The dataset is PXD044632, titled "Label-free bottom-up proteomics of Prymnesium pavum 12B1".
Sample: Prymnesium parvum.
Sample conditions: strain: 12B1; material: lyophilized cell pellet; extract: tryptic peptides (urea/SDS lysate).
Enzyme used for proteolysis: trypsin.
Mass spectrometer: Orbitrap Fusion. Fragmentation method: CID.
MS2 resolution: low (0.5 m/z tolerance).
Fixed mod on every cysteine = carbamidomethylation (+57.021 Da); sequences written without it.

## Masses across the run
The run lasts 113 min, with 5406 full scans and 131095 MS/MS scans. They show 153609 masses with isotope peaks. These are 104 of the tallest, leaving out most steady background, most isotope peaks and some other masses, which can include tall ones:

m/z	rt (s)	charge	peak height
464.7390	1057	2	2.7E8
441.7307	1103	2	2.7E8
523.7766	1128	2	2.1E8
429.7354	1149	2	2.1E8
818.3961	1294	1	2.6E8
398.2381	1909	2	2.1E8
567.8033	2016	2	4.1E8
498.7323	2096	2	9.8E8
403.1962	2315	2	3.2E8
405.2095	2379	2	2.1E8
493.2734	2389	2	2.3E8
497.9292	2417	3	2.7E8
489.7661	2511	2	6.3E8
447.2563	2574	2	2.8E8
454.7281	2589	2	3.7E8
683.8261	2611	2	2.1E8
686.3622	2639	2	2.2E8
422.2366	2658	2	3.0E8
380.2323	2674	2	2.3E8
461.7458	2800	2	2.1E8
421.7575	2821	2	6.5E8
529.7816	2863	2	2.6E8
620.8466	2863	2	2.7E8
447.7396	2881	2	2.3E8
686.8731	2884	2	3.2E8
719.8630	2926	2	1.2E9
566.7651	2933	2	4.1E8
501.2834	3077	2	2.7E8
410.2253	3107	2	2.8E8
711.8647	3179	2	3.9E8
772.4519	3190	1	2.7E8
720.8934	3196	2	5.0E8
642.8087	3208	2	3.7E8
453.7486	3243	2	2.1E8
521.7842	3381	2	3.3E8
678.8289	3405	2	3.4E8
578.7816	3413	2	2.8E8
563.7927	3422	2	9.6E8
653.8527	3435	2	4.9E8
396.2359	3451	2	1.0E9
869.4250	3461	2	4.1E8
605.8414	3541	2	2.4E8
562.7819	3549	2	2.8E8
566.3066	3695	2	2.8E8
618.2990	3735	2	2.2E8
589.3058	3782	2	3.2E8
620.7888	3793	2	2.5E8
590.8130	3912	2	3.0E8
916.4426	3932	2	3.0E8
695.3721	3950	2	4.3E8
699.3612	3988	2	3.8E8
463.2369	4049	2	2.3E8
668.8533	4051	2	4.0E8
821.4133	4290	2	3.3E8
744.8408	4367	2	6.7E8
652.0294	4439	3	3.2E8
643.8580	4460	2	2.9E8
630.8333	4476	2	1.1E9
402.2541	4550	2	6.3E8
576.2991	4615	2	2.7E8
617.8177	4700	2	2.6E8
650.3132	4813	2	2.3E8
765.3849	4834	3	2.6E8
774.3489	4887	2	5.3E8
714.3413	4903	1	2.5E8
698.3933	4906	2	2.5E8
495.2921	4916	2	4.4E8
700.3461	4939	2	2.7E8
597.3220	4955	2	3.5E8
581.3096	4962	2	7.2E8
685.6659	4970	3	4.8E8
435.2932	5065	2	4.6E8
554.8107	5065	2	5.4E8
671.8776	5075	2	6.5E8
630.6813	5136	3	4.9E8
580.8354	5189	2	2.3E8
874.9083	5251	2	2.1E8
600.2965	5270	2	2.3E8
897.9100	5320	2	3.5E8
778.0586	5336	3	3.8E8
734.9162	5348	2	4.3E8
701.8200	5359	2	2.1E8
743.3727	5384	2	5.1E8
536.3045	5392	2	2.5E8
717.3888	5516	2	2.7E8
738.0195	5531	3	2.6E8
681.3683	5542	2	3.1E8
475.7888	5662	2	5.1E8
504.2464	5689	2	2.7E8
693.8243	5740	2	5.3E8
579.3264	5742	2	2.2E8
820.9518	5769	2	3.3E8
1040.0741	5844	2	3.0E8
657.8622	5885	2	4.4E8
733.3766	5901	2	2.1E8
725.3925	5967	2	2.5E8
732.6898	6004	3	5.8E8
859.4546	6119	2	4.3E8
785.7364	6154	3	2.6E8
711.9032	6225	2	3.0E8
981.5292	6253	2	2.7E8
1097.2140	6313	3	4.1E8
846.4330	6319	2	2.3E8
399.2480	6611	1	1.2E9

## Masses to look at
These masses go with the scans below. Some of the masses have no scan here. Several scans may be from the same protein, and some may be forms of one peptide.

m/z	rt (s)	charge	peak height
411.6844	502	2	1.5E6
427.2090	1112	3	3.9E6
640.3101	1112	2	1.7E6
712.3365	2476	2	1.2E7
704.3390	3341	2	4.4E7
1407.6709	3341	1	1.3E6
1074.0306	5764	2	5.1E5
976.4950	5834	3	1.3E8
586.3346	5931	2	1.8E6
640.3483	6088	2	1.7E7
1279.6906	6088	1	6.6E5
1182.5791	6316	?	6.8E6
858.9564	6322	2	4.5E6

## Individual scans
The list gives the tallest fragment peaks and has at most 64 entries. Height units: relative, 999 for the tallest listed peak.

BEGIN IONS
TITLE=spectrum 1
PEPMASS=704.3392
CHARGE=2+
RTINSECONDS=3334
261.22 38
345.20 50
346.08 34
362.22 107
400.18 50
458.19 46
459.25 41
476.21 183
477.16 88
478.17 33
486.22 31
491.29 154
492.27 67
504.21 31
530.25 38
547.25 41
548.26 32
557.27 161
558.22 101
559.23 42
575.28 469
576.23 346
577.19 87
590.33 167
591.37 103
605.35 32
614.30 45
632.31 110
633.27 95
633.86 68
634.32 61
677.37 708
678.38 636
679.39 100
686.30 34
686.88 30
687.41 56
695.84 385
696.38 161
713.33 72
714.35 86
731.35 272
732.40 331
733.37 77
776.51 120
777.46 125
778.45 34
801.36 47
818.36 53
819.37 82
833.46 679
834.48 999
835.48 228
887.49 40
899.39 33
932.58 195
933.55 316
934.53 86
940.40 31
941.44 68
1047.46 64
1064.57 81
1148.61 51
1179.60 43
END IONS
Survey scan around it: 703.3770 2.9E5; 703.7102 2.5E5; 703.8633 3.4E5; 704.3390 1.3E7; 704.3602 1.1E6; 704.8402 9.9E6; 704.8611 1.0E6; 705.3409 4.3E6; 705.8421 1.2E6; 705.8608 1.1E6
Fragment assignments: 261.22 is y3, 362.22 is y4, 491.29 is y5, 590.33 is y6, 677.37 is y7, 776.51 is y8, 833.46 is y9, 932.58 is y10, 476.21 is b5, 575.28 is b6, 632.31 is b7, 731.35 is b8, 818.36 is b9, 458.19 is b5-18, 557.27 is b6-18, 614.30 is b7-18, 713.33 is b8-18, 899.39 is b10-18, 547.25 is a6, 492.27 is y5 M+1
Best candidate: AASDMVGVSVETGGK [0.99]

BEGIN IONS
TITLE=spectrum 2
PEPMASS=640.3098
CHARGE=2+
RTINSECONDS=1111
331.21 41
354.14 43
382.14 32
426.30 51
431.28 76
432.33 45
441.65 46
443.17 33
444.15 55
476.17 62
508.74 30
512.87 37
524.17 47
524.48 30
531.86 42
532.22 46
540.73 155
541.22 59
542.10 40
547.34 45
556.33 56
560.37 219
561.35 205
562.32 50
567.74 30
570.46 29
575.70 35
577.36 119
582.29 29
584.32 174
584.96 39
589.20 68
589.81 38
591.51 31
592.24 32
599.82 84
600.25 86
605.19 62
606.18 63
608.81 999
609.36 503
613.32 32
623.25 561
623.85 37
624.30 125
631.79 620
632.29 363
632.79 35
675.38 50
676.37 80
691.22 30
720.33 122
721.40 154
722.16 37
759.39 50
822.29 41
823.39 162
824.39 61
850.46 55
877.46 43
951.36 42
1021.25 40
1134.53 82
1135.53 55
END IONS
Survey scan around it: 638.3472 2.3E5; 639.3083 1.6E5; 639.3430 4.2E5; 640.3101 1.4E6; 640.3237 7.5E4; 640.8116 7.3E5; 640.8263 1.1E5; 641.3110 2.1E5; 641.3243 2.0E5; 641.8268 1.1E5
Fragment assignments: 431.28 is y4, 560.37 is y5, 675.38 is y6, 822.29 is y7, 540.73 is y9^2, 605.19 is b5, 720.33 is b6, 577.36 is a5, 631.79 is precursor-18^2, 632.29 is precursor-17^2
Best candidate: LSEKM(ox)DEGNLK [0.98]

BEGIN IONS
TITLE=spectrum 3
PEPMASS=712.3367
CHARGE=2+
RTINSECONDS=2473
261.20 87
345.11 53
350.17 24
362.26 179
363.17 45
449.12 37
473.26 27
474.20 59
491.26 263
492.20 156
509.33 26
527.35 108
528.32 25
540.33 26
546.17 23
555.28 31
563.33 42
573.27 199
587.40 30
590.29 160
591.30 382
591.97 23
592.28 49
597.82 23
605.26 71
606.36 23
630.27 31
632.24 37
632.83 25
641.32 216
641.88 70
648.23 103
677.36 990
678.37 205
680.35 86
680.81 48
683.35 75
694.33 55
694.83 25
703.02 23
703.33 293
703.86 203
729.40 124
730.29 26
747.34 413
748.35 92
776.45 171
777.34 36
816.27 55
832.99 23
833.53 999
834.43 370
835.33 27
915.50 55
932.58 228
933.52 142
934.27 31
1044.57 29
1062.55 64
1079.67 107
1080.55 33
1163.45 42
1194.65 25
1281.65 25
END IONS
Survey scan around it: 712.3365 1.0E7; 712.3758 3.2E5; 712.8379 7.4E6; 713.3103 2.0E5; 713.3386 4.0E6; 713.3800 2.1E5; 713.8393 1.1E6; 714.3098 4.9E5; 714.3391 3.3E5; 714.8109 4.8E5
Compared with scan 1, this peptide measures about 15.99 Da heavier. Shared peaks include scan 1's y3, y4, y5, y6, y7, y8, y9 and y10. Shifted by that mass: scan 1's b5 to 492.20, b6 to 591.30, b7 to 648.23, b8 to 747.34.
Fragment assignments: 261.20 is y3, 362.26 is y4, 491.26 is y5, 590.29 is y6, 677.36 is y7, 776.45 is y8, 833.53 is y9, 932.58 is y10, 1079.67 is y11, 540.33 is y11^2, 1194.65 is y12, 597.82 is y12^2, 1281.65 is y13, 641.32 is y13^2, 345.11 is b4, 492.20 is b5, 591.30 is b6, 648.23 is b7, 747.34 is b8, 1163.45 is b12, 473.26 is y5-18, 573.27 is b6-18, 630.27 is b7-18, 729.40 is b8-18, 1044.57 is b11-18, 563.33 is a6, 703.33 is precursor-18^2, 363.17 is y4 M+1, 678.37 is y7 M+1, 730.29 is b8-18 M+1, 748.35 is b8 M+1, 777.34 is y8 M+1, 1080.55 is y11 M+1
Best candidate: AASDM(ox)VGVSVETGGK [0.99]

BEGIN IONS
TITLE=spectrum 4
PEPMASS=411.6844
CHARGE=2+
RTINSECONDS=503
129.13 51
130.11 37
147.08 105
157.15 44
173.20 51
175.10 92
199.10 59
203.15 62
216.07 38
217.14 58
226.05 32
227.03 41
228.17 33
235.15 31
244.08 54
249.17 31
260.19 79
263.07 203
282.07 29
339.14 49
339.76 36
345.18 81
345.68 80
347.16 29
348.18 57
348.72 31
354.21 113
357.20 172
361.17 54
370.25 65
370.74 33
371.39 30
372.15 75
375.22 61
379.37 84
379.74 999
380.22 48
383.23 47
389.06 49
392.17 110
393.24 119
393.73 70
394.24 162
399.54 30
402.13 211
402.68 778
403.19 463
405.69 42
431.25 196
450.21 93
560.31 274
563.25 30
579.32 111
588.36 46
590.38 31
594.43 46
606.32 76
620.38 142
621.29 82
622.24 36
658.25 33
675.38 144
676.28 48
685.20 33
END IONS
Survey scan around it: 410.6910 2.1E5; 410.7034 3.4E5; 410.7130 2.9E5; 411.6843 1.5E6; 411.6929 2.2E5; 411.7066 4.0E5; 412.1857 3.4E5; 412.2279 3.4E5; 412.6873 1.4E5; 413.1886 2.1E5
Against scan 2, the neutral mass is about 457.25 Da lighter. Recurring here: that scan's y4, y5 and y6. Shifted by that mass: scan 2's b6 to 263.07 (b2 here).
Fragment assignments: 147.08 is y1, 260.19 is y2, 431.25 is y4, 560.31 is y5, 675.38 is y6, 263.07 is b2, 392.17 is b3, 563.25 is b5, 676.28 is b6, 129.13 is y1-18, 357.20 is y3-17, 235.15 is a2, 402.68 is precursor-18^2
Best candidate: M(ox)DEGNLK [0.99]

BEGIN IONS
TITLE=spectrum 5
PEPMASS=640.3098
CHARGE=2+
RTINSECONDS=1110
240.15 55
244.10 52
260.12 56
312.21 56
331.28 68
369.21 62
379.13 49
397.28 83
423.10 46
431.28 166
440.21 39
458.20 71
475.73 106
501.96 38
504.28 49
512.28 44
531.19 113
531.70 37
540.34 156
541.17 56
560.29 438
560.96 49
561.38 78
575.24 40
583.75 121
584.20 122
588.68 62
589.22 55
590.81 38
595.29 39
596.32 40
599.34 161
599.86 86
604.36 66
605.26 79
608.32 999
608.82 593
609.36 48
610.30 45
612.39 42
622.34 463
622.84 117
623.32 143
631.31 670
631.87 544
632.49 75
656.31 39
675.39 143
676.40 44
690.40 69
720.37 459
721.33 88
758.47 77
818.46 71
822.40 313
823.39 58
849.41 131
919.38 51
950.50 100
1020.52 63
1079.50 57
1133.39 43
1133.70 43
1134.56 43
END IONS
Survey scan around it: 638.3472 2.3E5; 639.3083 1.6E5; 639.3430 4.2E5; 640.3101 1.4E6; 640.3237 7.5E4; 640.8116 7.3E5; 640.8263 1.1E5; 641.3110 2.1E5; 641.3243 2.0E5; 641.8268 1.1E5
Same precursor as scan 2 and at about the same time. The peaks in common include scan 2's b5, b6, y4, y5, y6, y7 and y9^2.
Fragment assignments: 260.12 is y2, 431.28 is y4, 560.29 is y5, 675.39 is y6, 822.40 is y7, 950.50 is y8, 475.73 is y8^2, 1079.50 is y9, 540.34 is y9^2, 584.20 is y10^2, 458.20 is b4, 605.26 is b5, 720.37 is b6, 849.41 is b7, 1020.52 is b9, 531.19 is y9-18^2, 312.21 is b3-18, 440.21 is b4-18, 631.31 is precursor-18^2, 676.40 is y6 M+1, 721.33 is b6 M+1, 823.39 is y7 M+1
Best candidate: LSEKM(ox)DEGNLK [0.99]

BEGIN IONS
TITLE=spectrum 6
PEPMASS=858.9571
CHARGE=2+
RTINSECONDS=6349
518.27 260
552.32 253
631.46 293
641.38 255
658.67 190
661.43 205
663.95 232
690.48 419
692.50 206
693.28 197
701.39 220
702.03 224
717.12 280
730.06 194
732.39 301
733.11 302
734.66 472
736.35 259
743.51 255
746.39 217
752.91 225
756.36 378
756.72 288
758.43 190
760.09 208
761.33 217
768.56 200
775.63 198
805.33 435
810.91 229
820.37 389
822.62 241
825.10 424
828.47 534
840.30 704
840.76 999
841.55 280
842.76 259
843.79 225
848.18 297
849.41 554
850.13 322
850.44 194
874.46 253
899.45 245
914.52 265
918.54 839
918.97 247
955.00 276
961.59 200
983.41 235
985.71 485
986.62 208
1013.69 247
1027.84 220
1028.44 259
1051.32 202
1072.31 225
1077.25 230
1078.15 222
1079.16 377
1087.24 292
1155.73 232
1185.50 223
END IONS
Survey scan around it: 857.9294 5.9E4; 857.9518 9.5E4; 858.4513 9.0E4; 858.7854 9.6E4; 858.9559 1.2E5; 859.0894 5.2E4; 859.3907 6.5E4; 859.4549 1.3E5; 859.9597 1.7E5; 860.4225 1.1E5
Fragment assignments: 641.38 is y7, 756.36 is y8, 914.52 is y10, 985.71 is y11, 661.43 is b6, 732.39 is b7, 874.46 is b9, 961.59 is b10, 850.13 is precursor-18^2, 986.62 is y11 M+1
Best candidate: LSFAEIAAASDPIAAAAK [0.90]

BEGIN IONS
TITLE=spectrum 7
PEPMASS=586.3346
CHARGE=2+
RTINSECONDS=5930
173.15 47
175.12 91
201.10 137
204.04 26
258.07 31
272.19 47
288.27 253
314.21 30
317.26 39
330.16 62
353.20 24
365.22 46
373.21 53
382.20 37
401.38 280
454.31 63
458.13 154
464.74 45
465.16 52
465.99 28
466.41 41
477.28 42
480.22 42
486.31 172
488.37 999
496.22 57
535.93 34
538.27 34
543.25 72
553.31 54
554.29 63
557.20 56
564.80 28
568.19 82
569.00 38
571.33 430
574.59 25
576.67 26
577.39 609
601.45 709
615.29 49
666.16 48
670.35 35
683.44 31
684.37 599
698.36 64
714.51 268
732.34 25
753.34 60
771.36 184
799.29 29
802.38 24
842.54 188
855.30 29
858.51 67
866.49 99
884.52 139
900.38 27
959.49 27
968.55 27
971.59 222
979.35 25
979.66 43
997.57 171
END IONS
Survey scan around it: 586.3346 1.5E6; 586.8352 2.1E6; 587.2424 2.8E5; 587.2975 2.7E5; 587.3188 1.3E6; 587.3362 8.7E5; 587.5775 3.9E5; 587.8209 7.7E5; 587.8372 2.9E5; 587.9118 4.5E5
Fragment assignments: 175.12 is y1, 288.27 is y2, 401.38 is y3, 488.37 is y4, 601.45 is y5, 714.51 is y6, 842.54 is y7, 971.59 is y8, 486.31 is y8^2, 201.10 is b2, 330.16 is b3, 458.13 is b4, 571.33 is b5, 684.37 is b6, 771.36 is b7, 884.52 is b8, 997.57 is b9, 553.31 is b5-18, 554.29 is b5-17, 753.34 is b7-18, 866.49 is b8-18, 979.66 is b9-18, 173.15 is a2, 543.25 is a5, 577.39 is precursor-18^2
Best candidate: AEEQLLSLLR [0.99]

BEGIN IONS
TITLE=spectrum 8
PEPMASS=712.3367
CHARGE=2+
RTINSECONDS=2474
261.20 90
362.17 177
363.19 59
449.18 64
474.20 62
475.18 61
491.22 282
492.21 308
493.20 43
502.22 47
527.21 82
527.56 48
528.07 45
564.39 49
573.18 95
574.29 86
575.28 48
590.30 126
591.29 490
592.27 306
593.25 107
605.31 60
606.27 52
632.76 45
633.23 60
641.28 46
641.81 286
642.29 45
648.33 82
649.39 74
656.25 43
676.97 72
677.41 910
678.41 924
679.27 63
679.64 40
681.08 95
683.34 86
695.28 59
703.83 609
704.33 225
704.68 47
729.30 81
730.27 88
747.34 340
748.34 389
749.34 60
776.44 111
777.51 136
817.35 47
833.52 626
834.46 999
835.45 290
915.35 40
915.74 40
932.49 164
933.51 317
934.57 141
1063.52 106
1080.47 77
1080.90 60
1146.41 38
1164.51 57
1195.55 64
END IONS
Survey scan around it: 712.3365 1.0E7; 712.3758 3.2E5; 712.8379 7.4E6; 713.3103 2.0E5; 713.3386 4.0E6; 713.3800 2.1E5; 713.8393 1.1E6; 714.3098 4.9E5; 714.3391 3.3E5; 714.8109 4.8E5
The same precursor as scan 3 and at about the same time. Shared peaks include scan 3's y4, y5, y6, y7, y8, y9, y10 and y13^2.
Fragment assignments: 261.20 is y3, 362.17 is y4, 491.22 is y5, 590.30 is y6, 677.41 is y7, 776.44 is y8, 833.52 is y9, 932.49 is y10, 641.28 is y13^2, 676.97 is y14^2, 492.21 is b5, 591.29 is b6, 648.33 is b7, 747.34 is b8, 834.46 is b9, 933.51 is b10, 474.20 is b5-18, 573.18 is b6-18, 729.30 is b8-18, 703.83 is precursor-18^2, 363.19 is y4 M+1, 493.20 is b5 M+1, 835.45 is b9 M+1, 934.57 is b10 M+1
Best candidate: AASDM(ox)VGVSVETGGK [0.99]

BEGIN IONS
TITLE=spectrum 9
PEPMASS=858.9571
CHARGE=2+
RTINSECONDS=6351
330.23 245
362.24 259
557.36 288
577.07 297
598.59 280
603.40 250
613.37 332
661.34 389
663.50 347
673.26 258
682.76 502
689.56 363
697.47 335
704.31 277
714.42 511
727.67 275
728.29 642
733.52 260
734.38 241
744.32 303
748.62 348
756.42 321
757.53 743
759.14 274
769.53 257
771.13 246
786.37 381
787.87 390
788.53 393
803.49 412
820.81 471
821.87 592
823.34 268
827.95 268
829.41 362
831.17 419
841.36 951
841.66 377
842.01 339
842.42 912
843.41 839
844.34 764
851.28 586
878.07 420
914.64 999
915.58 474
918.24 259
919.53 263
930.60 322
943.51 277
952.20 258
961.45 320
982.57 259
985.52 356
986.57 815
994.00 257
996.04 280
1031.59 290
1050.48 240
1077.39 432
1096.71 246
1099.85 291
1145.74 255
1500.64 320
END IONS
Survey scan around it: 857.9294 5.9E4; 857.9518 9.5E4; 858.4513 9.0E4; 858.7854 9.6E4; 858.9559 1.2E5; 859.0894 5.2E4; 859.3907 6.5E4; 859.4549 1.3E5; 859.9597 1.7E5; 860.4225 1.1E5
Same precursor as scan 6 and at about the same time. Recurring here: that scan's b6, b10, y8, y10 and y11.
Fragment assignments: 756.42 is y8, 914.64 is y10, 985.52 is y11, 759.14 is y16^2, 661.34 is b6, 803.49 is b8, 961.45 is b10, 330.23 is b3-18, 714.42 is b7-18, 943.51 is b10-18, 704.31 is a7, 915.58 is y10 M+1
Best candidate: LSFAEIAAASDPIAAAAK [0.90]

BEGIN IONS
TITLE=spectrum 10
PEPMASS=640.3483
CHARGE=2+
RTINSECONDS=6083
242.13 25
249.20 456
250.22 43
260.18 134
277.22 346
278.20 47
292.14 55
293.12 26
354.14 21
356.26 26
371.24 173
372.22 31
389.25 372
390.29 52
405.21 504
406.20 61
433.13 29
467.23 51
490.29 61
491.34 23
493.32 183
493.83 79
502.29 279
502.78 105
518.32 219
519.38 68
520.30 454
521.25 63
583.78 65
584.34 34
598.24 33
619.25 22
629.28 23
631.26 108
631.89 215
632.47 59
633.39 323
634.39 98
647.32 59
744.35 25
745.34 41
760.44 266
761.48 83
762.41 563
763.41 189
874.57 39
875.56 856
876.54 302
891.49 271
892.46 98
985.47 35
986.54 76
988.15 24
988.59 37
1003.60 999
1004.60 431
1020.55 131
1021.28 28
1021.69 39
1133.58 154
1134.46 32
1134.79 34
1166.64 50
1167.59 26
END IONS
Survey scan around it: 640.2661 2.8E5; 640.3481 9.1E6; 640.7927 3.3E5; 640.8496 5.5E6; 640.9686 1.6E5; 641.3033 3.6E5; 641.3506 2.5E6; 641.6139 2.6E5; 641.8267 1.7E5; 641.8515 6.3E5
Fragment assignments: 260.18 is y2, 389.25 is y3, 520.30 is y4, 633.39 is y5, 762.41 is y6, 875.56 is y7, 1003.60 is y8, 502.78 is y8^2, 1166.64 is y9, 583.78 is y9^2, 277.22 is b2, 405.21 is b3, 518.32 is b4, 647.32 is b5, 760.44 is b6, 891.49 is b7, 1020.55 is b8, 1133.58 is b9, 242.13 is y2-18, 371.24 is y3-18, 744.35 is y6-18, 745.34 is y6-17, 985.47 is y8-18, 986.54 is y8-17, 493.32 is y8-18^2, 629.28 is b5-18, 874.57 is b7-17, 249.20 is a2, 490.29 is a4, 631.26 is precursor-18^2, 390.29 is y3 M+1, 406.20 is b3 M+1, 519.38 is b4 M+1, 521.25 is y4 M+1, 634.39 is y5 M+1, 761.48 is b6 M+1, 763.41 is y6 M+1, 876.54 is y7 M+1, 892.46 is b7 M+1, 1004.60 is y8 M+1, 1134.46 is b9 M+1, 1167.59 is y9 M+1
Best candidate: LYQLELMELK [0.99]

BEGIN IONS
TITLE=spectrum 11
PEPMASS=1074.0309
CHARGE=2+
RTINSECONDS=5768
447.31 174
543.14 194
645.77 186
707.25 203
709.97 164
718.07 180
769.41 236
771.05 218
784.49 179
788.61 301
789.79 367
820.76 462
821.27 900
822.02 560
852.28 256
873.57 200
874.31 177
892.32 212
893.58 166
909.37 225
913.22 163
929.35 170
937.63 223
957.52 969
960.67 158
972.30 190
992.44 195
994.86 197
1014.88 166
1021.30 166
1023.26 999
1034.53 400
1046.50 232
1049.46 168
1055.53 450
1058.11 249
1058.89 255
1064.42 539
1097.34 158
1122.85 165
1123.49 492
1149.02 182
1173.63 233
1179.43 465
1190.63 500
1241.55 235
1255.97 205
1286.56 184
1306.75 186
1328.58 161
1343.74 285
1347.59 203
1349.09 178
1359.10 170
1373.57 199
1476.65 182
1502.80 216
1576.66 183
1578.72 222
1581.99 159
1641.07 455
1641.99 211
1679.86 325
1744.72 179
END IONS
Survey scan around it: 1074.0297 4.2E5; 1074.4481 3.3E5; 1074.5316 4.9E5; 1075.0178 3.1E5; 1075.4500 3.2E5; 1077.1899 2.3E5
Fragment assignments: 957.52 is y9, 1502.80 is y15, 1744.72 is y17, 992.44 is y20^2, 1034.53 is b10, 1190.63 is b12, 1173.63 is b12-17
Best candidate: YPAAELAGNFGVPAVTTDPEK [0.90]

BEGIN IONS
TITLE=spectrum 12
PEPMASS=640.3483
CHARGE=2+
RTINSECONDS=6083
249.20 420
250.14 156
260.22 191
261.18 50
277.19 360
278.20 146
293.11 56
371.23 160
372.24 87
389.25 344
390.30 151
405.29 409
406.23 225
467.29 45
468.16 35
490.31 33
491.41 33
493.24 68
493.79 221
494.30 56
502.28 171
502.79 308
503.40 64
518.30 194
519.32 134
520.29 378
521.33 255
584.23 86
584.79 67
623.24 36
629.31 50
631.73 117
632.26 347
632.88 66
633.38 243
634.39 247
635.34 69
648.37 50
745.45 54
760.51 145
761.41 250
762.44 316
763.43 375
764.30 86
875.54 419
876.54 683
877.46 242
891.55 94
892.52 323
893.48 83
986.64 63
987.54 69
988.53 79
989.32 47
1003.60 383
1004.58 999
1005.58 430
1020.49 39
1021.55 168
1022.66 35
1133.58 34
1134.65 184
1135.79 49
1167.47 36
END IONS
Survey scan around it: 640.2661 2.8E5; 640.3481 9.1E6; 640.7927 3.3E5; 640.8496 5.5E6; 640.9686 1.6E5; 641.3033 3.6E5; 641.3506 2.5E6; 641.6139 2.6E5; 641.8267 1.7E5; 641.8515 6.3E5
The same precursor as scan 10 and at about the same time. Recurring here: scan 10's b9, y2, y3, y4, y5, y6, y7 and y8.
Fragment assignments: 260.22 is y2, 389.25 is y3, 520.29 is y4, 633.38 is y5, 762.44 is y6, 875.54 is y7, 1003.60 is y8, 277.19 is b2, 405.29 is b3, 518.30 is b4, 760.51 is b6, 891.55 is b7, 1020.49 is b8, 1133.58 is b9, 371.23 is y3-18, 745.45 is y6-17, 986.64 is y8-17, 629.31 is b5-18, 249.20 is a2, 490.31 is a4, 502.28 is y4-18 or y8^2
Best candidate: LYQLELMELK [0.99]

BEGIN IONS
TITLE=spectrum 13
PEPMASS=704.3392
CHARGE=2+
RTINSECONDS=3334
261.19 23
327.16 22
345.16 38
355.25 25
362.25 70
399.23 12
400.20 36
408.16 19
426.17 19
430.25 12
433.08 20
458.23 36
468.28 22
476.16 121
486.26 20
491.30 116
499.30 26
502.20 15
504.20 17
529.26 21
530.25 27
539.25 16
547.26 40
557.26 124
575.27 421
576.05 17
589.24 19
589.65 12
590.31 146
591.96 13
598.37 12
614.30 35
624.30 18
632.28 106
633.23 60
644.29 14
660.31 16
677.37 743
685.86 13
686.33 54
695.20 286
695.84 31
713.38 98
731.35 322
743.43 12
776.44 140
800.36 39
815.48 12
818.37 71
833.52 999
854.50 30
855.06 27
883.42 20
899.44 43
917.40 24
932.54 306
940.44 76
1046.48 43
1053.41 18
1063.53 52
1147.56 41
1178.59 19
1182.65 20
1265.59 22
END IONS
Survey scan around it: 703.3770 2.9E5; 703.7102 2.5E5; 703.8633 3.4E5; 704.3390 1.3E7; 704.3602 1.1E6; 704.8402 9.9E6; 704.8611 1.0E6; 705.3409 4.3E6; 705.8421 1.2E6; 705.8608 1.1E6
Same precursor as scan 1 and at about the same time. Recurring here: scan 1's y3, y4, y5, y6, y7, y8, y9 and y10.
Fragment assignments: 261.19 is y3, 362.25 is y4, 491.30 is y5, 590.31 is y6, 677.37 is y7, 776.44 is y8, 833.52 is y9, 932.54 is y10, 1063.53 is y11, 1265.59 is y13, 476.16 is b5, 575.27 is b6, 632.28 is b7, 731.35 is b8, 818.37 is b9, 917.40 is b10, 1147.56 is b12, 327.16 is b4-18, 458.23 is b5-18, 557.26 is b6-18, 614.30 is b7-18, 713.38 is b8-18, 800.36 is b9-18, 899.44 is b10-18, 547.26 is a6, 695.20 is precursor-18^2
Best candidate: AASDMVGVSVETGGK [0.99]

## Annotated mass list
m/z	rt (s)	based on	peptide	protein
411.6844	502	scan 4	M(ox)DEGNLK	Chloroplast light harvesting protein (A0AB34JGA7)
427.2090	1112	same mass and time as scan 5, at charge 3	LSEKM(ox)DEGNLK	Chloroplast light harvesting protein (A0AB34JGA7)
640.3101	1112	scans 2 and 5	LSEKM(ox)DEGNLK	Chloroplast light harvesting protein (A0AB34JGA7)
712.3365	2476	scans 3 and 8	AASDM(ox)VGVSVETGGK	Chloroplast light harvesting protein (A0AB34JGA7)
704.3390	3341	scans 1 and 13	AASDMVGVSVETGGK	Chloroplast light harvesting protein (A0AB34JGA7)
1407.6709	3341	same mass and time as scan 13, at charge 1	AASDMVGVSVETGGK	Chloroplast light harvesting protein (A0AB34JGA7)
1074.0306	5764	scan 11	YPAAELAGNFGVPAVTTDPEK	Chloroplast light harvesting protein (A0AB34JGA7)
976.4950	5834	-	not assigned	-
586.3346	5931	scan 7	AEEQLLSLLR	Plastid lipid-associated protein/fibrillin conserved domain-containing protein (A0AB34K498)
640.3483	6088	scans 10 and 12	LYQLELMELK	Chloroplast light harvesting protein (A0AB34JGA7)
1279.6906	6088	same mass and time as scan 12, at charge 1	LYQLELMELK	Chloroplast light harvesting protein (A0AB34JGA7)
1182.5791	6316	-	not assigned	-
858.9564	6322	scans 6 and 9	LSFAEIAAASDPIAAAAK	Chloroplast light harvesting protein (A0AB34JGA7)

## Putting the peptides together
- Scans 1, 2, 3, 4, 5, 6, 8, 9, 10, 11, 12 and 13: 6 peptides of Chloroplast light harvesting protein (AB1Y20_023209, A0AB34JGA7). These scans cover residues 29-43, 50-60, 99-116 and 140-170 of its 197 residues.